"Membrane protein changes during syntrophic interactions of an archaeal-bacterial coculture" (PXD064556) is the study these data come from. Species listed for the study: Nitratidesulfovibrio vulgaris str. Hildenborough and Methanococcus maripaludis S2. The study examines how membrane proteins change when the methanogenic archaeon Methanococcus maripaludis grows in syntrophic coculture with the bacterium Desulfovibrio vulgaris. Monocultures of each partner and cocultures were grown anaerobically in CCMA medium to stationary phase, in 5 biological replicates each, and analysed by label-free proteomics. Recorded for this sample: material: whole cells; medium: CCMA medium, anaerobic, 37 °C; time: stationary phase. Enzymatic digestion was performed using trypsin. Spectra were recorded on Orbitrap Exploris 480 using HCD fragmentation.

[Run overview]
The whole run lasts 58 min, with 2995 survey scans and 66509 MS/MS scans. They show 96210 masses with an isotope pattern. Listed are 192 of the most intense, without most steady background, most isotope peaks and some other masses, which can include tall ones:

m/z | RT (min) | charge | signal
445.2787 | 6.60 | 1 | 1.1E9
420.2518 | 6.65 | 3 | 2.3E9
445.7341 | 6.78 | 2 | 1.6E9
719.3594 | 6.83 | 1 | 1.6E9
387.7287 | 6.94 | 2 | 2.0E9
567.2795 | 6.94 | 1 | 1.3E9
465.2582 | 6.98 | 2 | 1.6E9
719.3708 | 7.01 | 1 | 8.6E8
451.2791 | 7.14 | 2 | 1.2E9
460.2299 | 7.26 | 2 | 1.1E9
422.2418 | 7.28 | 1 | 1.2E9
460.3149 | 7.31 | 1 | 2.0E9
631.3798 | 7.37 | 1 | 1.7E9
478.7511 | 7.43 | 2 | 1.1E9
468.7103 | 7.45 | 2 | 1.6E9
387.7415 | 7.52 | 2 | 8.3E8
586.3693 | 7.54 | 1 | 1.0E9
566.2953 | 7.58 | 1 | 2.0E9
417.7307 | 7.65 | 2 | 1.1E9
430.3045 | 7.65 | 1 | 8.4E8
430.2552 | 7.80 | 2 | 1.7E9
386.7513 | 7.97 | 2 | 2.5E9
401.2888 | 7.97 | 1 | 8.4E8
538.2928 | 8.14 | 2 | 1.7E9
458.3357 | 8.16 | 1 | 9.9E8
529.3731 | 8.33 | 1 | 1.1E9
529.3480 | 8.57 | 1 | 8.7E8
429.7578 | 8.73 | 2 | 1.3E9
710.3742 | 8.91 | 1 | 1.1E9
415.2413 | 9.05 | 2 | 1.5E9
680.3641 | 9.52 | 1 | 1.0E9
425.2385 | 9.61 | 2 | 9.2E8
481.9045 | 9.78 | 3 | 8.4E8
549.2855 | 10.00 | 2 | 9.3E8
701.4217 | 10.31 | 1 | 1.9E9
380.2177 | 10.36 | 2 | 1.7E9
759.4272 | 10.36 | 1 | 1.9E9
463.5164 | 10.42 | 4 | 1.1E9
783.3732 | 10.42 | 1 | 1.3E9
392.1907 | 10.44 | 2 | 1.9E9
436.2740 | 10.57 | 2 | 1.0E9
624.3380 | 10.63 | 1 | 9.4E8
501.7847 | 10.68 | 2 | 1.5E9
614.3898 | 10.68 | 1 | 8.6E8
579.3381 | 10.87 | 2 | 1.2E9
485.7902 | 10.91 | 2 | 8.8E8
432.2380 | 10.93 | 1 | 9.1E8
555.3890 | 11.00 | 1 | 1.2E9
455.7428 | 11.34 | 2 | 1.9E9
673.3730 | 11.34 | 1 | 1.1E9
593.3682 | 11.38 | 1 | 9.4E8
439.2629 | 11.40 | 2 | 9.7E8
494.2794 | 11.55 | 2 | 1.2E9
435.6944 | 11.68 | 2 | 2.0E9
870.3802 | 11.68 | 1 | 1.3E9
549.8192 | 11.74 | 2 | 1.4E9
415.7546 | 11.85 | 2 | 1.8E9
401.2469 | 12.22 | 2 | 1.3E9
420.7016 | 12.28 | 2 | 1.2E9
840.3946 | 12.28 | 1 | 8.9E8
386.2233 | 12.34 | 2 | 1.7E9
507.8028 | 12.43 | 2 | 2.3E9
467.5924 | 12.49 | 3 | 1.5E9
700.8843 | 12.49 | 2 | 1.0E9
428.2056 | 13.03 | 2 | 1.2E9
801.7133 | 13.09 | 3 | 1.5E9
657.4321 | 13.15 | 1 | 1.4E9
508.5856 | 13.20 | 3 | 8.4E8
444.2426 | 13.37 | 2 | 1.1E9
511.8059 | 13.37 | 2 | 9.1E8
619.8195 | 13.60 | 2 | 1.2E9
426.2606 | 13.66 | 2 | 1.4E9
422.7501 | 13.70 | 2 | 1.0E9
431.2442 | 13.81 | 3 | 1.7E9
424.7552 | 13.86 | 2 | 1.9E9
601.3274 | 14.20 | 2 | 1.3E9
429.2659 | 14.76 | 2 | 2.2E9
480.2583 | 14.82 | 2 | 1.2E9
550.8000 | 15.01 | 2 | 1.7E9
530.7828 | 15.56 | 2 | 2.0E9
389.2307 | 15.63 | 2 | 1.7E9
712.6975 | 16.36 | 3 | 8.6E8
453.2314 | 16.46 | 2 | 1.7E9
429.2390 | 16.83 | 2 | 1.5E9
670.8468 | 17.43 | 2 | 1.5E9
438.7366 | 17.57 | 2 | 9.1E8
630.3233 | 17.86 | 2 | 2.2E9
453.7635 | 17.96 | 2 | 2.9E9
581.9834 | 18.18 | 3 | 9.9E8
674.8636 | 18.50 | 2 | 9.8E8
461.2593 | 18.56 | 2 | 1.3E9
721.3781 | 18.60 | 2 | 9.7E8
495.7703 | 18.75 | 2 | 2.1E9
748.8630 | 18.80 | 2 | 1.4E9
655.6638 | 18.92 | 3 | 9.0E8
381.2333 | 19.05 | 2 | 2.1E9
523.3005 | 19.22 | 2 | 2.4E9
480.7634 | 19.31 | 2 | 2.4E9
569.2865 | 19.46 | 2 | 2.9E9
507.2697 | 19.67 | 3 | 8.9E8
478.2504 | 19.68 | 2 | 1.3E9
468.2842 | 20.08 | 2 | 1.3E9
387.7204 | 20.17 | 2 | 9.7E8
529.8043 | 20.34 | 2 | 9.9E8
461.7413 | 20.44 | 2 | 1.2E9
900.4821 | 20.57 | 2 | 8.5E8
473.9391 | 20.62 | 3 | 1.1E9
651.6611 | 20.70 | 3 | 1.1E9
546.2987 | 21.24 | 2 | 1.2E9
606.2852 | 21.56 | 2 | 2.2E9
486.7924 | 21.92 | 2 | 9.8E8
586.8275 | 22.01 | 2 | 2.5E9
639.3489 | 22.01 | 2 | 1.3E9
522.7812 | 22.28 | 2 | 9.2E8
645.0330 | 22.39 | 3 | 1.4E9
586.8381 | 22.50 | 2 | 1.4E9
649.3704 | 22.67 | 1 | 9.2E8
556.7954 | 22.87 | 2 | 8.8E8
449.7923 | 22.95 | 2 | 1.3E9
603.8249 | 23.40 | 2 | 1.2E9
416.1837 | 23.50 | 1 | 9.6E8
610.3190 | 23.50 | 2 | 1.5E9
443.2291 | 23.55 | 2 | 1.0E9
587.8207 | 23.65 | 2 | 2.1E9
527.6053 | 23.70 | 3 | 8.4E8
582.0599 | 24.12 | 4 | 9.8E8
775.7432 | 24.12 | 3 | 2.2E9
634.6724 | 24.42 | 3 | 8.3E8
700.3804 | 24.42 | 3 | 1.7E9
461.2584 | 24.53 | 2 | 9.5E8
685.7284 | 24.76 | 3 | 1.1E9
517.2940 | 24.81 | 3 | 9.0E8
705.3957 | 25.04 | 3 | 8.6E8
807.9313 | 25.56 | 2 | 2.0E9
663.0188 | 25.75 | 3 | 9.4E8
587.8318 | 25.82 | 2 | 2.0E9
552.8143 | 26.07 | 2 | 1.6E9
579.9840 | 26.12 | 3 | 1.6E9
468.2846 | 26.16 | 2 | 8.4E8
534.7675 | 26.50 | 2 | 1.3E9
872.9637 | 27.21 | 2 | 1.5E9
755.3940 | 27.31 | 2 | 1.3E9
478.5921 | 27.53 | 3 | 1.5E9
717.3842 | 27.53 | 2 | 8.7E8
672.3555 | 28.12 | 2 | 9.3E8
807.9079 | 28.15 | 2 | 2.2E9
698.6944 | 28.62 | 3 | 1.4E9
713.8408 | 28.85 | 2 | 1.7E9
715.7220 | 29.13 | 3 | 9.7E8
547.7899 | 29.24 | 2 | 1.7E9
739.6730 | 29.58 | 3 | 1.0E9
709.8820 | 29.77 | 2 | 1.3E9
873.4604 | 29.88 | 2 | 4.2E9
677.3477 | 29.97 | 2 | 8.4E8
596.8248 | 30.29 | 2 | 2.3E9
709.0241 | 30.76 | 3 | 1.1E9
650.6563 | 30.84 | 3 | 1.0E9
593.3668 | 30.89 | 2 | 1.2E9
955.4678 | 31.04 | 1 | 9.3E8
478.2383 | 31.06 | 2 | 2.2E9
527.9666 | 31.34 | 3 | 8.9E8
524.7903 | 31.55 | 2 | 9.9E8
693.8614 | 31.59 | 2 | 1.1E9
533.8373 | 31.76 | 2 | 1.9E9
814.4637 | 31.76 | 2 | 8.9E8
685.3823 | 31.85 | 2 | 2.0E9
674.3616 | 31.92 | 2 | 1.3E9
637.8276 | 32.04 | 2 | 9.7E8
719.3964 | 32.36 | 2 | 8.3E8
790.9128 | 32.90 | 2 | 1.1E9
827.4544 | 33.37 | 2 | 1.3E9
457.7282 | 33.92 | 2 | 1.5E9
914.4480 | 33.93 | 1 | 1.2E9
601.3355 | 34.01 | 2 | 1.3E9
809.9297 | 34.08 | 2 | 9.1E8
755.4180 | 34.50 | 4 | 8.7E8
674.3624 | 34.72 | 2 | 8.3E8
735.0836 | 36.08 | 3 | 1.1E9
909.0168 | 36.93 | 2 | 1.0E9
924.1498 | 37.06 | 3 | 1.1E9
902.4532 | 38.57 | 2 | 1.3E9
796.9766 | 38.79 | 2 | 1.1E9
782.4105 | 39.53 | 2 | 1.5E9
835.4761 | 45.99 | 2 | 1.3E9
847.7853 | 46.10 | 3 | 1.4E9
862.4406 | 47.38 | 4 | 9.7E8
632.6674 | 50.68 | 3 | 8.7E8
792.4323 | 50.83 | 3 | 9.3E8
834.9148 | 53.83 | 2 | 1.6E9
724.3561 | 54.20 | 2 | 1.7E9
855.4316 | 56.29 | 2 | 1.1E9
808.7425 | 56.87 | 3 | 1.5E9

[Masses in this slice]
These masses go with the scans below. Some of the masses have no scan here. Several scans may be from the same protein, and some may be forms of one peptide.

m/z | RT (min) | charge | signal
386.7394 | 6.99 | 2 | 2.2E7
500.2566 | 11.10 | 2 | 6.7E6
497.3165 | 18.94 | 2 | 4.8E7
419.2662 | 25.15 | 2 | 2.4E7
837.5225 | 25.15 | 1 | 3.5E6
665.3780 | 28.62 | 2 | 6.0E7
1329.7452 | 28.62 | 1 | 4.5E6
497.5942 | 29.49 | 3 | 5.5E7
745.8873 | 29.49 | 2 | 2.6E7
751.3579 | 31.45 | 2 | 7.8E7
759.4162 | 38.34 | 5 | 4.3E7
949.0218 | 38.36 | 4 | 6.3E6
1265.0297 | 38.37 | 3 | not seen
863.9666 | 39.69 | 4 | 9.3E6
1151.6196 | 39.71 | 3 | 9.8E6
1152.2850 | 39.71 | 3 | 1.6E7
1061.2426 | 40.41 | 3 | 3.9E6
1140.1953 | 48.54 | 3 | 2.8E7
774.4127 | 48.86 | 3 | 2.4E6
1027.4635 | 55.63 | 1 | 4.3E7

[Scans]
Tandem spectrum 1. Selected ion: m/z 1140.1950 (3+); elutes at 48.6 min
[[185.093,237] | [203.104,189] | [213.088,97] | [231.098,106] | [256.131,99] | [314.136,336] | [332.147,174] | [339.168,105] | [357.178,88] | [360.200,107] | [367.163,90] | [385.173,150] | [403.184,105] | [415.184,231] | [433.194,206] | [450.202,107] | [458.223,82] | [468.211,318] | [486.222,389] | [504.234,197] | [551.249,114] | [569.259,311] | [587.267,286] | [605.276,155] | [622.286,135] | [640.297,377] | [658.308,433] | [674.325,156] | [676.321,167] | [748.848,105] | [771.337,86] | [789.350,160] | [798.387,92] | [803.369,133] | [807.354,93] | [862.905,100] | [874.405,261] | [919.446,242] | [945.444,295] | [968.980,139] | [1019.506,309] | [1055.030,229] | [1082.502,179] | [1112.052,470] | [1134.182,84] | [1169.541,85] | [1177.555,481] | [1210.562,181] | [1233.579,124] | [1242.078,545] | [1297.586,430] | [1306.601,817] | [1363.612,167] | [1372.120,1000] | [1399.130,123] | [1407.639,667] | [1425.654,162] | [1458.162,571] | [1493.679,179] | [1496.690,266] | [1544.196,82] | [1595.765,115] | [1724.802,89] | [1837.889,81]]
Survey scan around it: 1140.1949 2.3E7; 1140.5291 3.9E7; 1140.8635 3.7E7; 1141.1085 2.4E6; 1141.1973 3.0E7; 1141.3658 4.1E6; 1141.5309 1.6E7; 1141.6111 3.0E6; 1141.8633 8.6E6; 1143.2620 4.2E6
Best candidate: no peptide assigned

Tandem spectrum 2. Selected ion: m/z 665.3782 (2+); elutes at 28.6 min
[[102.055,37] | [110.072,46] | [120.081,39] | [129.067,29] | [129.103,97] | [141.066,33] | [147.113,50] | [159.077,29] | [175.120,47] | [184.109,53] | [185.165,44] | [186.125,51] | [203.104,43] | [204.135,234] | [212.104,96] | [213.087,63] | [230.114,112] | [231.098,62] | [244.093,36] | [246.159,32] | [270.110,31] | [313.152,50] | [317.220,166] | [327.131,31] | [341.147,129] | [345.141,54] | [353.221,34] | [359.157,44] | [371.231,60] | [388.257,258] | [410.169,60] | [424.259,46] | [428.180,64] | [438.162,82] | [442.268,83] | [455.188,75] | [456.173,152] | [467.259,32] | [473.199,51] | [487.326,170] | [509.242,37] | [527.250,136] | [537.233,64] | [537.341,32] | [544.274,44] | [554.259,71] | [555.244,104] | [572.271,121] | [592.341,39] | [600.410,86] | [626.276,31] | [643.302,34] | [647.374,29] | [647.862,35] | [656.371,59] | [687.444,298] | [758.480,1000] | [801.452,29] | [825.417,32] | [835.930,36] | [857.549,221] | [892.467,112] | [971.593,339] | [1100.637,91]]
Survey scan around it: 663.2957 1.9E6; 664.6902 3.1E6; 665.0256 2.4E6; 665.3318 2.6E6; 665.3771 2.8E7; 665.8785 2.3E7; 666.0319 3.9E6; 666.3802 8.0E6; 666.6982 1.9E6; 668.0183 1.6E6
Best candidate: AGTENVASIVALGK
Reliability: 0.99
From: Cysteine desulfurase (DVU_0664, Q72EB4, Nitratidesulfovibrio vulgaris)
Peak identities: 102.055: imm. E, 129.067: b2+, 129.103: y1-H2O+, 141.066: int GT-H2O, 147.113: y1+, 159.077: int GT, 186.125: y2-H2O+, 203.104: int TE-CO, 204.135: y2+, 212.104: b3-H2O+, 213.087: int TE-H2O, 230.114: b3+, 231.098: int TE, 244.093: int EN, 317.220: y3+, 327.131: int TEN-H2O, 341.147: b4-H2O+, 345.141: int TEN, 359.157: b4+, 371.231: y4-NH3+, 388.257: y4+, 455.188: b5-H2O+, 456.173: b5-NH3+, 473.199: b5+, 487.326: y5+, 544.274: a6+, 554.259: b6-H2O+, 555.244: b6-NH3+, 572.271: b6+, 592.341: y12-H2O++, 600.410: y6+, 626.276: b7-NH3+, 643.302: b7+, 656.371: precursor-H2O++, 687.444: y7+, 758.480: y8+, 825.417: b9-H2O+, 857.549: y9+, 971.593: y10+, 1100.637: y11+

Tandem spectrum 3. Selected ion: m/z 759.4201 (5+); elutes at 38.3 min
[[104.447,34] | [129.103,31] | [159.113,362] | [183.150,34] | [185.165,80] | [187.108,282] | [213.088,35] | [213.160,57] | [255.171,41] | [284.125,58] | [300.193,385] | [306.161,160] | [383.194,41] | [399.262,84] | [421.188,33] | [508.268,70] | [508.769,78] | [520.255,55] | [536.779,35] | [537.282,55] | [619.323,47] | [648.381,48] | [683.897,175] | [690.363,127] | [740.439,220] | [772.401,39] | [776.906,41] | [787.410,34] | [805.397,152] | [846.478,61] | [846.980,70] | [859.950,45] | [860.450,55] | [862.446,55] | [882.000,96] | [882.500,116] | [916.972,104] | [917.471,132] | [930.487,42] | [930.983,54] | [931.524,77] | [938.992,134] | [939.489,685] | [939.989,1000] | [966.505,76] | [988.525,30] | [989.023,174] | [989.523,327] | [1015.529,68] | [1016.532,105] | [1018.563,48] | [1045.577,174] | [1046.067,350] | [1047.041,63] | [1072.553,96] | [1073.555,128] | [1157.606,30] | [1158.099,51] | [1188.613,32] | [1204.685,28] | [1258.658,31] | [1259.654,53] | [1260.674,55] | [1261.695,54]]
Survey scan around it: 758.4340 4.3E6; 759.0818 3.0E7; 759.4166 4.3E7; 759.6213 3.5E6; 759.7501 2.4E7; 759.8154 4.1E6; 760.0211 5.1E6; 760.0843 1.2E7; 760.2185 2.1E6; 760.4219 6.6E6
Best candidate: ALRDRLESGLLAAIPDAVVNGDTANRLPNTSNIAFK
Reliability: 0.60
Lower-ranked matches: something else, 0.40
From: Cysteine desulfurase (DVU_0664, Q72EB4, Nitratidesulfovibrio vulgaris), if the peptide is right
Peak identities: 129.103: y1-H2O+, 648.381: b12++, 683.897: b13++, 740.439: b14++, 846.478: b16++, 846.980: b16++ isotope, 859.950: y16++, 860.450: y16++ isotope, 882.000: b17++, 882.500: b17++ isotope, 916.972: y17++, 917.471: y17++ isotope, 966.505: y18++, 1157.606: y22++, 1158.099: y22++ isotope, 1258.658: b25-NH3++
Further peaks fit a co-eluting peptide: SVIVPLDHGVSVGPIDGLVDMR [z=3] - 187.108: b2+, 300.193: b3+, 306.161: y2+, 399.262: b4+, 421.188: y3+, 520.255: y4+, 690.363: y6+, 805.397: y7+, 1015.529: y9+, 1072.553: y10+

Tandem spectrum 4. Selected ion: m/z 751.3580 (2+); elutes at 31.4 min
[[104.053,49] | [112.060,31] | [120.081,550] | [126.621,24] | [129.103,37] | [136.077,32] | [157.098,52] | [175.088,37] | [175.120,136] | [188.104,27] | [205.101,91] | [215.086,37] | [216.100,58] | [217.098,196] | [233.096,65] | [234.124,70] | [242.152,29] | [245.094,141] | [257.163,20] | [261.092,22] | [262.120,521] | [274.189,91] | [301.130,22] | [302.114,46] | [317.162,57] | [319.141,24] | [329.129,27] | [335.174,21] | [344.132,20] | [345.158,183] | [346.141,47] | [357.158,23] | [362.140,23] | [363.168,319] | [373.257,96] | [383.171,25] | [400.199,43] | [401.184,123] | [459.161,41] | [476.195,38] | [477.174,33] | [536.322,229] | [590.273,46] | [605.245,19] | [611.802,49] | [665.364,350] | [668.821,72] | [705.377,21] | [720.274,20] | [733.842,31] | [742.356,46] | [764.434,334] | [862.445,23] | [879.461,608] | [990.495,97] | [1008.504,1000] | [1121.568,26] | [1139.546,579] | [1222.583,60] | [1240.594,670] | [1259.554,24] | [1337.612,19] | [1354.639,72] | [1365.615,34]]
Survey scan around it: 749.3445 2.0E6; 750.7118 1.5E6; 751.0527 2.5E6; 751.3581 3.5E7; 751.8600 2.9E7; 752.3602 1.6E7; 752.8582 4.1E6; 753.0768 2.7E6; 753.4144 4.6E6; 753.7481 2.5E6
Best candidate: FNTMEDVEYVVR
Reliability: 0.99
From: Cysteine desulfurase (DVU_0664, Q72EB4, Nitratidesulfovibrio vulgaris)
Peak identities: 104.053: imm. M, 120.081: imm. F, 136.077: imm. Y, 175.120: y1+, 188.104: int NT-CO, 205.101: int TM-CO, 215.086: int TM-H2O, 216.100: int NT, 233.096: int TM, 234.124: a2+, 245.094: b2-NH3+, 257.163: y2-NH3+, 261.092: int ME, 262.120: b2+, 274.189: y2+, 335.174: a3+, 345.158: b3-H2O+, 346.141: b3-NH3+, 362.140: int TME, 363.168: b3+, 373.257: y3+, 476.195: b4-H2O+, 536.322: y4+, 605.245: b5-H2O+, 665.364: y5+, 668.821: y11-H2O++, 720.274: b6-H2O+, 742.356: precursor-H2O++, 764.434: y6+, 879.461: y7+, 990.495: y8-H2O+, 1008.504: y8+, 1139.546: y9+, 1222.583: y10-H2O+, 1240.594: y10+, 1337.612: y11-NH3+, 1354.639: y11+

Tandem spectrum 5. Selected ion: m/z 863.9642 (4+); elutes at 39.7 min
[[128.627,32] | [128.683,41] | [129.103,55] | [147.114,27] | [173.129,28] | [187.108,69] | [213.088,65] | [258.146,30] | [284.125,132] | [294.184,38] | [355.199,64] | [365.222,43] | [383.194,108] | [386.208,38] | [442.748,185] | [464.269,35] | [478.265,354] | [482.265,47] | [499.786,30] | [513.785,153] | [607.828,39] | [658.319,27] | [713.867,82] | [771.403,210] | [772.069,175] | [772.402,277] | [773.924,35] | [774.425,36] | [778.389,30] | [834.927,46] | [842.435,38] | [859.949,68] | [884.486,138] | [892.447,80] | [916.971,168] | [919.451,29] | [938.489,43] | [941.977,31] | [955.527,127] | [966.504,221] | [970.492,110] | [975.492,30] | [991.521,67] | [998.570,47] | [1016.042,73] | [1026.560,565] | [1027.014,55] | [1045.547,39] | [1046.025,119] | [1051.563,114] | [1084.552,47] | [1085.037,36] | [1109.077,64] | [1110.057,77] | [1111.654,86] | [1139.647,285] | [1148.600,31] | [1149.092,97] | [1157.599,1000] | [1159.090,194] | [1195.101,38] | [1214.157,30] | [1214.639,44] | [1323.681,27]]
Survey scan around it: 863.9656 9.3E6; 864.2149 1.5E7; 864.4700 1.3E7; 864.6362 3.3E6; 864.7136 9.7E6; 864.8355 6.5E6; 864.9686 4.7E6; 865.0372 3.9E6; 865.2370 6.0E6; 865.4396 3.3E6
Best candidate: DRLESGLLAAIPDAVVNGDTANRLPNTSNIAFK
Reliability: 0.99
From: Cysteine desulfurase (DVU_0664, Q72EB4, Nitratidesulfovibrio vulgaris)
Peak identities: 129.103: y1-H2O+, 147.114: y1+, 213.088: int PD, 258.146: int SGL, 284.125: int PDA, 294.184: y2+, 365.222: y3+, 383.194: int PDAV, 386.208: b7++, 442.748: b8++, 478.265: b9++, 482.265: int PDAVV, 513.785: b10++, 658.319: b6+, 771.403: b7+, 772.069: y22+++, 772.402: y22+++ isotope, 773.924: y14++, 774.425: y14++ isotope, 859.949: y16++, 884.486: b8+, 916.971: y17++, 955.527: b9+, 966.504: y18++, 991.521: y9+, 998.570: a10+, 1016.042: y19++, 1026.560: b10+, 1051.563: y20++, 1109.077: y21++, 1111.654: a11+, 1139.647: b11+, 1148.600: y22-H2O++, 1149.092: y22-NH3++, 1157.599: y22++

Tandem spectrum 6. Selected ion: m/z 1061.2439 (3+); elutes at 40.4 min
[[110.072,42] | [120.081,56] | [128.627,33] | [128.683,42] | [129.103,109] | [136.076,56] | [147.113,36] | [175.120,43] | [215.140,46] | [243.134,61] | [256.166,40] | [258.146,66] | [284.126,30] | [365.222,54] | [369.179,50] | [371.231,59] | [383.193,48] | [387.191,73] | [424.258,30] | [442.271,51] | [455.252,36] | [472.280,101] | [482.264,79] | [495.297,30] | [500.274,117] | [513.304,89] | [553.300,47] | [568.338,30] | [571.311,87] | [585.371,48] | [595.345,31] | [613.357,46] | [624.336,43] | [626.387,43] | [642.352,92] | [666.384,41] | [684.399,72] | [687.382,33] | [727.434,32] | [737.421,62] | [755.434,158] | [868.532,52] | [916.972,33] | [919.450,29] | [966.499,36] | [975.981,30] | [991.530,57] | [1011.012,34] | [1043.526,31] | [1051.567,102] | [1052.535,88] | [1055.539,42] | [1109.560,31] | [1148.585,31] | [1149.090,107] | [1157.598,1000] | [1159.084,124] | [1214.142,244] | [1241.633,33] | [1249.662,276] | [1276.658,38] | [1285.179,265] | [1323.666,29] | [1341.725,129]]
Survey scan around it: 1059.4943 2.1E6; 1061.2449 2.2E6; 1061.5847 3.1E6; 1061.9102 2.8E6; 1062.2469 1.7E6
Against scan 5, this peptide measures about 271.12 Da lighter. Recurring here: that scan's y1+, y3+, y9+, y17++, y18++, y20++ and y22++. Shifted by that mass: scan 5's b7+ to 500.274 (b5+ here), b8+ to 613.357 (b6+ here), b9+ to 684.399 (b7+ here), b10+ to 755.434 (b8+ here), b11+ to 868.532 (b9+ here).
Best candidate: LESGLLAAIPDAVVNGDTANRLPNTSNIAFK
Reliability: 0.90
From: Cysteine desulfurase (DVU_0664, Q72EB4, Nitratidesulfovibrio vulgaris)
Peak identities: 120.081: imm. F, 129.103: y1-H2O+, 147.113: y1+, 215.140: a2+, 243.134: b2+, 256.166: int LAA, 258.146: int SGL, 284.126: int PDA, 365.222: y3+, 369.179: b4-H2O+, 371.231: int SGLL, 383.193: int PDAV, 387.191: b4+, 472.280: a5+, 482.264: b5-H2O+, 500.274: b5+, 595.345: b6-H2O+, 613.357: b6+, 666.384: b7-H2O+, 684.399: b7+, 727.434: a8+, 737.421: b8-H2O+, 755.434: b8+, 868.532: b9+, 916.972: y17++, 966.499: y18++, 991.530: y9+, 1051.567: y20++, 1148.585: y22-H2O++, 1149.090: y22-NH3++, 1157.598: y22++, 1214.142: y23++, 1249.662: y24++, 1276.658: y25-NH3++, 1285.179: y25++, 1341.725: y26++

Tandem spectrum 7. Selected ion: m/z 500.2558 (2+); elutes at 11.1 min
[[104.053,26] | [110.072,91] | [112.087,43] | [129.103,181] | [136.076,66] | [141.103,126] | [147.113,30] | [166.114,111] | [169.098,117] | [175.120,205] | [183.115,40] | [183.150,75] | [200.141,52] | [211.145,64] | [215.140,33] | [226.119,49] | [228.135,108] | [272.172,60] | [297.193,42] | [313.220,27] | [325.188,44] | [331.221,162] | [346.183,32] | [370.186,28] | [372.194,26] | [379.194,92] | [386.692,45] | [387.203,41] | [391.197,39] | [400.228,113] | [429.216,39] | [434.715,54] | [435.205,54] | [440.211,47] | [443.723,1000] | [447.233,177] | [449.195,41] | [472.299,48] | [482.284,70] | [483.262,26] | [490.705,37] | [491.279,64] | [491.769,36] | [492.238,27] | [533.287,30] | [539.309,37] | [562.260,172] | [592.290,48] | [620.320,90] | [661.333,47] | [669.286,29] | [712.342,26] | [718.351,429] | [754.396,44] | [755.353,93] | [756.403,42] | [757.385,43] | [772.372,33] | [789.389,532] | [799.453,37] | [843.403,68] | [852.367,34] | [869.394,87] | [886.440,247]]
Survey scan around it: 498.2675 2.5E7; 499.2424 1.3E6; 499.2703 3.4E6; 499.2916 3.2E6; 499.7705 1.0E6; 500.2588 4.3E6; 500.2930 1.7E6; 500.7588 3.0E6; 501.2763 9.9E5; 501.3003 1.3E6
Best candidate: LNYYDRR
Reliability: 0.95
From: Putative glutamine transport system permease protein GlnP (DVU_1237, Q72CP6, Nitratidesulfovibrio vulgaris)
Peak identities: 112.087: imm. R-NH3, 136.076: imm. Y, 175.120: y1+, 200.141: a2+, 228.135: b2+, 331.221: y2+, 386.692: y5++, 391.197: b3+, 435.205: y6-NH3++, 592.290: y4-NH3+, 669.286: b5+, 755.353: y5-NH3+, 772.372: y5+, 869.394: y6-NH3+
Further peaks fit a co-eluting peptide: IPAGVDTGNR [z=2] - 211.145: b2+, 346.183: y3+, 447.233: y4+, 562.260: y5+, 661.333: y6+, 718.351: y7+, 789.389: y8+, 886.440: y9+

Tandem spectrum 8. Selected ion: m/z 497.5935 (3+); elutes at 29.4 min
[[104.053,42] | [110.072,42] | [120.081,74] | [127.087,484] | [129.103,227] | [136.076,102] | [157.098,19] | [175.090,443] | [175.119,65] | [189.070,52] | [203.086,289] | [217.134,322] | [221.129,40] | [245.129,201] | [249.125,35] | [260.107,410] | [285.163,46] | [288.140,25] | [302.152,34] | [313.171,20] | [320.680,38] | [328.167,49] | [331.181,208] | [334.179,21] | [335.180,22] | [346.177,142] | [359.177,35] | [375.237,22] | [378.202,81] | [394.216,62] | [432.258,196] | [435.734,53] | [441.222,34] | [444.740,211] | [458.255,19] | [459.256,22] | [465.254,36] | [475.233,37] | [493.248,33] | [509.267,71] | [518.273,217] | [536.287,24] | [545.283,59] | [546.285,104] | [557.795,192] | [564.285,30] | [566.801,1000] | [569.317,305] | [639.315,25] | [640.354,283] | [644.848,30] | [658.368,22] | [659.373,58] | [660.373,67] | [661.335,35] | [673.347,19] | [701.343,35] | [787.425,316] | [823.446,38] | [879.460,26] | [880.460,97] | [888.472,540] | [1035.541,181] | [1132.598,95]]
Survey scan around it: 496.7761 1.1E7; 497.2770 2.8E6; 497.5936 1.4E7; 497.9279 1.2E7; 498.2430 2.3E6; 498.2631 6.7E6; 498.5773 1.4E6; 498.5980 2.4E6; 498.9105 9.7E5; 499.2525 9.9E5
Best candidate: AMGVPFTFAHGSIR
Reliability: 0.99
From: Cysteine desulfurase (DVU_0664, Q72EB4, Nitratidesulfovibrio vulgaris)
Peak identities: 104.053: imm. M, 110.072: imm. H, 120.081: imm. F, 129.103: int GV-CO, 157.098: int GV, 175.090: a2+, 175.119: y1+, 189.070: int MG, 203.086: b2+, 217.134: int PF-CO, 221.129: int FT-CO, 245.129: int PF, 249.125: int FT, 260.107: b3+, 285.163: y5++, 288.140: int MGV, 320.680: y6++, 328.167: int PFT-H2O, 331.181: a4+, 346.177: int PFT, 359.177: b4+, 375.237: y3+, 394.216: y7++, 432.258: y4+, 435.734: y8-H2O++, 444.740: y8++, 493.248: int PFTF, 509.267: y9-H2O++, 518.273: y9++, 557.795: y10-H2O++, 564.285: int PFTFA, 566.801: y10++, 569.317: y5+, 640.354: y6+, 644.848: y12++, 701.343: int PFTFAH, 787.425: y7+, 888.472: y8+, 1035.541: y9+, 1132.598: y10+
Further peaks fit a co-eluting peptide: LGYISPWR [z=2] - 334.179: b3+, 458.255: y3+, 545.283: y4+, 658.368: y5+

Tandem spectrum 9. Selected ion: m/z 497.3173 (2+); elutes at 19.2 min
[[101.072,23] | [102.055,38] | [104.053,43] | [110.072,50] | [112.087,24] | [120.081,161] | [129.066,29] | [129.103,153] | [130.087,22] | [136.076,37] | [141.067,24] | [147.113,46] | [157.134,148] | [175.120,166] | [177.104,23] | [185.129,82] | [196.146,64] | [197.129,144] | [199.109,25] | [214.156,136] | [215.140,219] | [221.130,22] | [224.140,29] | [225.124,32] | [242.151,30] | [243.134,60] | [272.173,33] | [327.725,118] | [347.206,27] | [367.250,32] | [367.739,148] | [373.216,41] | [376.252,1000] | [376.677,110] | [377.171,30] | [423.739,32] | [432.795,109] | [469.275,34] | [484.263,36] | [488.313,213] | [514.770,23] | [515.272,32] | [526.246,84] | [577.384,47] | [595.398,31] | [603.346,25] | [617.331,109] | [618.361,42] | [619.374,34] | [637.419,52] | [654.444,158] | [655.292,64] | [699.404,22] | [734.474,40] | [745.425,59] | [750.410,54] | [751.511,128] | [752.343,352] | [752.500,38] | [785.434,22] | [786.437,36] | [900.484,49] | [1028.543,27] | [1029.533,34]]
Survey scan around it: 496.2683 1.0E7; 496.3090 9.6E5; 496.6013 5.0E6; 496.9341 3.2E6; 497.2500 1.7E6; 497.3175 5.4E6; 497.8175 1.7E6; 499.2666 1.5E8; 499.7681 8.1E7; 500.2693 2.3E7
Best candidate: ELPPIIRR
Reliability: 0.60
Lower-ranked matches: something else, 0.40
From: Cysteine desulfurase (DVU_0664, Q72EB4, Nitratidesulfovibrio vulgaris), if the peptide is right
Peak identities: 102.055: a1+, 112.087: imm. R-NH3, 175.120: y1+, 215.140: a2+, 225.124: b2-H2O+, 243.134: b2+, 327.725: y5++, 367.739: y6-NH3++, 376.252: y6++, 432.795: y7++, 488.313: precursor-H2O++, 577.384: int PPIIR, 637.419: y5-NH3+, 654.444: y5+, 734.474: y6-NH3+

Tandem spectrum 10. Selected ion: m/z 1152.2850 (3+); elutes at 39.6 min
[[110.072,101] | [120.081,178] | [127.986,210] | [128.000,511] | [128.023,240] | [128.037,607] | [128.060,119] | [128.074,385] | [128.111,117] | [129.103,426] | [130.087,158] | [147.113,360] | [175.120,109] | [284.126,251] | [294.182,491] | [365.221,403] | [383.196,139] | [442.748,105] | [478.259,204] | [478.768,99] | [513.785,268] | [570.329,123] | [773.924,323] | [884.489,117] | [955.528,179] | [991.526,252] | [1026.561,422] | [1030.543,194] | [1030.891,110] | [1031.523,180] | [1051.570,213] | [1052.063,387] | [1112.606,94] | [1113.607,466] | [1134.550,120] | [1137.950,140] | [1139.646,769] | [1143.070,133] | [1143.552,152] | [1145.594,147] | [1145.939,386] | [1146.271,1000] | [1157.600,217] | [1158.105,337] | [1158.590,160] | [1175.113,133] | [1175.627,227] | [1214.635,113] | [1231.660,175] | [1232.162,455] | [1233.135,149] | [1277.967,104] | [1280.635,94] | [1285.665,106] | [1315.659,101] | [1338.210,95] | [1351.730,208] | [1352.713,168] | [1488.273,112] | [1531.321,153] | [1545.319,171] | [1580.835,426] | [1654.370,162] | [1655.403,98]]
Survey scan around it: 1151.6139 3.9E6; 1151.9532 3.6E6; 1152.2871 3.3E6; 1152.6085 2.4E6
Best candidate: DRLESGLLAAIPDAVVNGDTANRLPNTSNIAFK selected as M+2
Reliability: 0.50
Lower-ranked matches: DRLESGLLAAIPDAVVN[Deamidated]GDTANRLPNTSNIAFK selected as M+1, 0.40
From: Cysteine desulfurase (DVU_0664, Q72EB4, Nitratidesulfovibrio vulgaris)
Peak identities, taking the likeliest candidate: 120.081: imm. F, 128.060: b2-NH3++, 129.103: y1-H2O+, 130.087: y1-NH3+, 147.113: y1+, 284.126: int PDA, 294.182: y2+, 365.221: y3+, 383.196: int PDAV, 442.748: b8++, 513.785: b10++, 570.329: b11++, 773.924: y14++, 884.489: b8+, 955.528: b9+, 991.526: y9+, 1026.561: b10+, 1031.523: b21-NH3++, 1139.646: b11+, 1145.939: precursor-NH3+++, 1146.271: precursor-NH3+++ isotope, 1157.600: y22++, 1158.105: y22++ isotope, 1175.113: b23++, 1231.660: b24++, 1232.162: b24++ isotope, 1351.730: b13+, 1488.273: b29++

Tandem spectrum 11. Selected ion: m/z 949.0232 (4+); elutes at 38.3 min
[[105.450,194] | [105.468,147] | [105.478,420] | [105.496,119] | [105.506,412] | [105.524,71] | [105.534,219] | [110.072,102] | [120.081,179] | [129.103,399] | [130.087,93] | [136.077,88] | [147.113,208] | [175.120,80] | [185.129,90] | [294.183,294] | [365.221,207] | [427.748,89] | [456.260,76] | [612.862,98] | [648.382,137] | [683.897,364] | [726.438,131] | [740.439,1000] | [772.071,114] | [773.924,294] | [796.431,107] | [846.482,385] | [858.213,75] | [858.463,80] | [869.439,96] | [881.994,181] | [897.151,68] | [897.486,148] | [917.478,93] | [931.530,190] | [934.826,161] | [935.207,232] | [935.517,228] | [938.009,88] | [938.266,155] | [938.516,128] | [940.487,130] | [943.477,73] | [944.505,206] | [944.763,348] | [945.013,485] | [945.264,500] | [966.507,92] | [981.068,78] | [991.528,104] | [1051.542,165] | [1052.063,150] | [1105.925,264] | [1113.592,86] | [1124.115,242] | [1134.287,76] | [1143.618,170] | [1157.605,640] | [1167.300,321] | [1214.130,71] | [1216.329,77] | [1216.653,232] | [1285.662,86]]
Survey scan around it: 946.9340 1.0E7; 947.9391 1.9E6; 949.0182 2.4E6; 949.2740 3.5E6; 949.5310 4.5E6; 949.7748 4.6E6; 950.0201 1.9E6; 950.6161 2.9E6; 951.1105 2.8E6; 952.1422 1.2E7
Compared with scan 5, this peptide measures about 340.24 Da heavier. Recurring here: that scan's y1+, y2+, y3+, y9+, y14++, y18++, y22++ and y22+++. Moved by the same mass, divided by the ion's charge: scan 5's b8++ to 612.862 (b11++ here), b9++ to 648.382 (b12++ here), b10++ to 683.897 (b13++ here).
Best candidate: ALRDRLESGLLAAIPDAVVNGDTANRLPNTSNIAFK
Reliability: 0.99
From: Cysteine desulfurase (DVU_0664, Q72EB4, Nitratidesulfovibrio vulgaris)
Peak identities: 120.081: imm. F, 129.103: y1-H2O+, 130.087: y1-NH3+, 147.113: y1+, 185.129: b2+, 294.183: y2+, 365.221: y3+, 427.748: b7++, 456.260: b4+, 612.862: b11++, 648.382: b12++, 683.897: b13++, 740.439: b14++, 772.071: y22+++, 773.924: y14++, 846.482: b16++, 881.994: b17++, 897.151: b26+++, 897.486: b26+++ isotope, 931.530: b18++, 944.763: precursor-NH3++++, 945.013: precursor-NH3++++ isotope, 945.264: precursor-NH3++++ 2nd isotope, 966.507: y18++, 981.068: b19++, 991.528: y9+, 1105.925: b32+++, 1124.115: b22++, 1143.618: b33+++, 1157.605: y22++, 1167.300: b34+++, 1214.130: y23++, 1216.329: b35+++, 1216.653: b35+++ isotope

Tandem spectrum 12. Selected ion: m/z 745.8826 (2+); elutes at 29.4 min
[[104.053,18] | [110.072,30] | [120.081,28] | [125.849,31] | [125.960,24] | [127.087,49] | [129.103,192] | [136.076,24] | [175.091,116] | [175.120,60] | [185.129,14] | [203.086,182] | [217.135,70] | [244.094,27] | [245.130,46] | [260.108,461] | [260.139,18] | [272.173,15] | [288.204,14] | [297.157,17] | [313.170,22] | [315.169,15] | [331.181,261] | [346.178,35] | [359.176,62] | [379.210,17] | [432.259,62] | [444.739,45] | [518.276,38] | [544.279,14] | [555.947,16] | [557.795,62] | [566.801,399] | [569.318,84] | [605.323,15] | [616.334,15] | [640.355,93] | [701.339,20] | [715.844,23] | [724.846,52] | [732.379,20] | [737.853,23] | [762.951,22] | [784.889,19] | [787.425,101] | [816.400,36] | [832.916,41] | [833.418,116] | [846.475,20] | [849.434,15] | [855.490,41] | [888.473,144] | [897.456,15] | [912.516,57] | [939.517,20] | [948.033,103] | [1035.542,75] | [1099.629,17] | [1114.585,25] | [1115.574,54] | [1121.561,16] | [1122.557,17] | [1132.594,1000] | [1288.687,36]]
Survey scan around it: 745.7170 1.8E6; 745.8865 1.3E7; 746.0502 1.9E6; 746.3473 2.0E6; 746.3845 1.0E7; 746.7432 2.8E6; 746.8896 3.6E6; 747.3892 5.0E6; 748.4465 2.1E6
The same neutral mass as scan 8, at another charge and at about the same time. Shared peaks include that scan's y6+, y7+, y8+, y8++, y9+, y9++, y10+ and y10++.
Best candidate: AMGVPFTFAHGSIR
Reliability: 0.90
From: Cysteine desulfurase (DVU_0664, Q72EB4, Nitratidesulfovibrio vulgaris)
Peak identities: 104.053: imm. M, 110.072: imm. H, 120.081: imm. F, 175.091: a2+, 175.120: y1+, 203.086: b2+, 217.135: int PF-CO, 245.130: int PF, 260.108: b3+, 288.204: y2+, 331.181: a4+, 346.178: int PFT, 359.176: b4+, 432.259: y4+, 444.739: y8++, 518.276: y9++, 557.795: y10-H2O++, 566.801: y10++, 569.318: y5+, 616.334: y11++, 640.355: y6+, 701.339: int PFTFAH, 787.425: y7+, 888.473: y8+, 1035.542: y9+, 1114.585: y10-H2O+, 1115.574: y10-NH3+, 1132.594: y10+, 1288.687: y12+

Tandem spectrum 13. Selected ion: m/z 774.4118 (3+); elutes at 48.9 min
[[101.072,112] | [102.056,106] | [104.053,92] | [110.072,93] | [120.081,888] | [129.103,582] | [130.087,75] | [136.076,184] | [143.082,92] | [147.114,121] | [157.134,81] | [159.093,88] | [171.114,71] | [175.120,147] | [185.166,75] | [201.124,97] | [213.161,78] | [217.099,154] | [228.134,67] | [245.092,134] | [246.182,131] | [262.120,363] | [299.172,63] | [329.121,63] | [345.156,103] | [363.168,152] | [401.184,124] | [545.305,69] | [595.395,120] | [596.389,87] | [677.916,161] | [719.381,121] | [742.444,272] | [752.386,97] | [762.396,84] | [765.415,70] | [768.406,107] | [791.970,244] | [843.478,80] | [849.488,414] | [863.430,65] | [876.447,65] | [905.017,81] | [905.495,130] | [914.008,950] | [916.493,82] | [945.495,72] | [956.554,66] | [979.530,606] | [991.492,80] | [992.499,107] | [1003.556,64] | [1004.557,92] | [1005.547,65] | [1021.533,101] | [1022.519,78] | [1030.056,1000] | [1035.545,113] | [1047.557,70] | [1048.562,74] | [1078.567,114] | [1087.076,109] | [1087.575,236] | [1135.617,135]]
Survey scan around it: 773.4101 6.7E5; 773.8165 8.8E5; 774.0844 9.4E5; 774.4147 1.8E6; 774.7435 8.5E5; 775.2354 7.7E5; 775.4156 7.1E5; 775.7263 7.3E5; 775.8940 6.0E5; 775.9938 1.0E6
Best candidate: FNTMEDVEYVVRELPPIIR selected as M+1
Reliability: 0.99
From: Cysteine desulfurase (DVU_0664, Q72EB4, Nitratidesulfovibrio vulgaris)
Peak identities: 102.056: imm. E, 104.053: imm. M, 120.081: imm. F, 136.076: imm. Y, 175.120: y1+, 245.092: b2-NH3+, 262.120: b2+, 345.156: b3-H2O+, 363.168: b3+, 595.395: y5+, 596.389: y10++, 677.916: y11++, 742.444: y12++, 768.406: precursor-NH3+++, 791.970: y13++, 849.488: y14++, 905.495: y15-NH3++, 914.008: y15++, 979.530: y16++, 1021.533: y17-NH3++, 1030.056: y17++, 1078.567: y18-NH3++, 1087.076: y18++, 1087.575: y18++ isotope

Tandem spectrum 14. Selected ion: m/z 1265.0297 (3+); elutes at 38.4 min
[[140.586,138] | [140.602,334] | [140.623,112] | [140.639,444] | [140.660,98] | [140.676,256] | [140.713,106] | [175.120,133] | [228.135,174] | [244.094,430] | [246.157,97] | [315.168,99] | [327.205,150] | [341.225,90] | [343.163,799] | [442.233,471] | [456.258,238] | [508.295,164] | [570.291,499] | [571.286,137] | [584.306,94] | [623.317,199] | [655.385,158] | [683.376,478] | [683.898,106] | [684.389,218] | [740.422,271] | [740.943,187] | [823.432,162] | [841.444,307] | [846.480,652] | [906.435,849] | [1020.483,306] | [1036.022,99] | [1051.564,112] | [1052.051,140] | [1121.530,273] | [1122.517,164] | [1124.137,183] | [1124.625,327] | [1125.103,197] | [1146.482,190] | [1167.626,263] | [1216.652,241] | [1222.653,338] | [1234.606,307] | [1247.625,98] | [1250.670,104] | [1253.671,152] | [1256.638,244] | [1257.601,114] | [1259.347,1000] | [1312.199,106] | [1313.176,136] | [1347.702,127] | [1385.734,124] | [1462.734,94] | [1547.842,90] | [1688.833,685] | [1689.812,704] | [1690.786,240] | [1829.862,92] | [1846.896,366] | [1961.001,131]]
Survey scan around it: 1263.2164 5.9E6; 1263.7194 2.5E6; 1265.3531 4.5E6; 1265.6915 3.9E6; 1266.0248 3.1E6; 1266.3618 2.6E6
The same neutral mass as scan 11, at another charge and at about the same time. Recurring here: scan 11's b4+, b13++, b14++ and b16++.
Best candidate: ALRDRLESGLLAAIPDAVVNGDTANRLPNTSNIAFK
Reliability: 0.60
Lower-ranked matches: something else, 0.40
From: Cysteine desulfurase (DVU_0664, Q72EB4, Nitratidesulfovibrio vulgaris), if the peptide is right
Peak identities: 341.225: b3+, 456.258: b4+, 683.898: b13++, 740.422: b14++, 846.480: b16++, 1051.564: y20++, 1259.347: precursor-NH3+++
Further peaks fit a co-eluting peptide: DGAVVQIGTPEDILTNPADDYVAR [z=2] - 175.120: y1+, 244.094: b3+, 246.157: y2+, 343.163: b4+, 442.233: b5+, 570.291: b6+, 623.317: y5+, 683.376: b7+, 841.444: b9+, 906.435: y8+, 1020.483: y9+, 1121.530: y10+, 1234.606: y11+, 1347.702: y12+, 1846.896: y17+

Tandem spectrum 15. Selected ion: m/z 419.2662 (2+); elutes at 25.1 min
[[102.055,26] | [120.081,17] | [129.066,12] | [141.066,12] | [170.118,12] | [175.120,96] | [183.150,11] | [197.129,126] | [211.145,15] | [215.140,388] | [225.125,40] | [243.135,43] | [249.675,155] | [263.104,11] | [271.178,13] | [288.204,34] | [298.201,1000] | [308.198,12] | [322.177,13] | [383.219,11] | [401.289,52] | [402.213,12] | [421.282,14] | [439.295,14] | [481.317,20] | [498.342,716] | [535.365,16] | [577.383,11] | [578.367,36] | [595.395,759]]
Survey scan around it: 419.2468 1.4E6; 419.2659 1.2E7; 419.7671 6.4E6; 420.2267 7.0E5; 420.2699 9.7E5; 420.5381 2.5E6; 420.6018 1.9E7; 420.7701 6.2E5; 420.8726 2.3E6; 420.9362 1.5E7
Best candidate: ELPPIIR
Reliability: 0.99
From: Cysteine desulfurase (DVU_0664, Q72EB4, Nitratidesulfovibrio vulgaris)
Peak identities: 102.055: a1+, 175.120: y1+, 183.150: int LP-CO, 211.145: int LP, 215.140: a2+, 225.125: b2-H2O+, 243.135: b2+, 249.675: y4++, 271.178: y2-NH3+, 288.204: y2+, 298.201: y5++, 308.198: int LPP, 322.177: b3-H2O+, 401.289: y3+, 421.282: int LPPI, 481.317: y4-NH3+, 498.342: y4+, 578.367: y5-NH3+, 595.395: y5+

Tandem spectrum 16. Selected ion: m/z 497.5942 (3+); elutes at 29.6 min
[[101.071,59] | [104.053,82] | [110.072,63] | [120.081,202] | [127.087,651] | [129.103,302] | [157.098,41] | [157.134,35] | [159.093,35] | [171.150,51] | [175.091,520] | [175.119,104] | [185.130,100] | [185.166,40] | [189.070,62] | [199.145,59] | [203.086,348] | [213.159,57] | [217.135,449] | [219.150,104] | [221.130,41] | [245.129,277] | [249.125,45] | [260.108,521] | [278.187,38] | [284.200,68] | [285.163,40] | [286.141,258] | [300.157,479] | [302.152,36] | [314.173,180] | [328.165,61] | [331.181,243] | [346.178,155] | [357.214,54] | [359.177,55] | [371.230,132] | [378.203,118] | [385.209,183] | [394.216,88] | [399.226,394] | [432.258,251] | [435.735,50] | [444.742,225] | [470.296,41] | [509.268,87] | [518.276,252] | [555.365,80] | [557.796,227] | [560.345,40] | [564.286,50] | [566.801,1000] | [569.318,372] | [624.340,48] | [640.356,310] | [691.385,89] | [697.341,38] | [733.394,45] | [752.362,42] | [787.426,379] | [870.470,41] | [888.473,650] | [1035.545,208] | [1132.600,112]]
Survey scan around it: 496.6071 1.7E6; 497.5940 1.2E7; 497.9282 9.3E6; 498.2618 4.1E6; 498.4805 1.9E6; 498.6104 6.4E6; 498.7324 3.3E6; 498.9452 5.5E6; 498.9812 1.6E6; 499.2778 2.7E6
Same precursor as scan 8 and at about the same time. Shared peaks include that scan's y7+, y7++, y8+, y8++, y9+, y9++, y10+ and y10++.
Best candidate: AMGVPFTFAHGSIR
Reliability: 0.99
From: Cysteine desulfurase (DVU_0664, Q72EB4, Nitratidesulfovibrio vulgaris)
Peak identities: 104.053: imm. M, 110.072: imm. H, 120.081: imm. F, 129.103: int GV-CO, 157.098: int GV, 175.091: a2+, 175.119: y1+, 189.070: int MG, 203.086: b2+, 217.135: int PF-CO, 221.130: int FT-CO, 245.129: int PF, 249.125: int FT, 260.108: b3+, 285.163: y5++, 328.165: int PFT-H2O, 331.181: a4+, 346.178: int PFT, 359.177: b4+, 385.209: y7-H2O++, 394.216: y7++, 432.258: y4+, 435.735: y8-H2O++, 444.742: y8++, 509.268: y9-H2O++, 518.276: y9++, 557.796: y10-H2O++, 564.286: int PFTFA, 566.801: y10++, 569.318: y5+, 640.356: y6+, 787.426: y7+, 870.470: y8-H2O+, 888.473: y8+, 1035.545: y9+, 1132.600: y10+

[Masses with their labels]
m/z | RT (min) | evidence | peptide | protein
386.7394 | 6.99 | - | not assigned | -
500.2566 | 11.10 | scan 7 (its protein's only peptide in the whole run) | LNYYDRR | Putative glutamine transport system permease protein GlnP (Q72CP6) (rests on one peptide)
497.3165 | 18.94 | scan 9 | ELPPIIRR (uncertain) | Cysteine desulfurase (Q72EB4), if the peptide is right
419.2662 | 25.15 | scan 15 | ELPPIIR | Cysteine desulfurase (Q72EB4)
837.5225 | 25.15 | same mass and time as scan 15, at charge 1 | ELPPIIR | Cysteine desulfurase (Q72EB4)
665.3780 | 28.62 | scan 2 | AGTENVASIVALGK | Cysteine desulfurase (Q72EB4)
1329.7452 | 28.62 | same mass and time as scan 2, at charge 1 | AGTENVASIVALGK | Cysteine desulfurase (Q72EB4)
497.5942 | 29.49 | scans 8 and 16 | AMGVPFTFAHGSIR | Cysteine desulfurase (Q72EB4)
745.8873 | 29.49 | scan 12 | AMGVPFTFAHGSIR | Cysteine desulfurase (Q72EB4)
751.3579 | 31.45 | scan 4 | FNTMEDVEYVVR | Cysteine desulfurase (Q72EB4)
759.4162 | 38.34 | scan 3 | ALRDRLESGLLAAIPDAVVNGDTANRLPNTSNIAFK (uncertain) | Cysteine desulfurase (Q72EB4), if the peptide is right
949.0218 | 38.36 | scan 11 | ALRDRLESGLLAAIPDAVVNGDTANRLPNTSNIAFK | Cysteine desulfurase (Q72EB4)
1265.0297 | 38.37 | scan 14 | ALRDRLESGLLAAIPDAVVNGDTANRLPNTSNIAFK (uncertain) | Cysteine desulfurase (Q72EB4), if the peptide is right
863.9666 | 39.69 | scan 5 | DRLESGLLAAIPDAVVNGDTANRLPNTSNIAFK | Cysteine desulfurase (Q72EB4)
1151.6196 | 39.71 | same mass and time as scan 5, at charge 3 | DRLESGLLAAIPDAVVNGDTANRLPNTSNIAFK | Cysteine desulfurase (Q72EB4)
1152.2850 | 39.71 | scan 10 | DRLESGLLAAIPDAVVNGDTANRLPNTSNIAFK selected as M+2 (uncertain) | Cysteine desulfurase (Q72EB4)
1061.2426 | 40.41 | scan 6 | LESGLLAAIPDAVVNGDTANRLPNTSNIAFK | Cysteine desulfurase (Q72EB4)
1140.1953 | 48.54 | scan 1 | not assigned | -
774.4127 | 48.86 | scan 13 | FNTMEDVEYVVRELPPIIR selected as M+1 | Cysteine desulfurase (Q72EB4)
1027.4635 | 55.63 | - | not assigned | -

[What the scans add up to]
- Scans 2, 4, 5, 6, 8, 10, 11, 12, 13, 15 and 16: 8 peptides of Cysteine desulfurase (DVU_0664, Q72EB4, Nitratidesulfovibrio vulgaris). These scans cover residues 234-247, 265-300, 337-350 and 356-374 of its 394 residues. Scans 3, 9 and 14 may belong here too.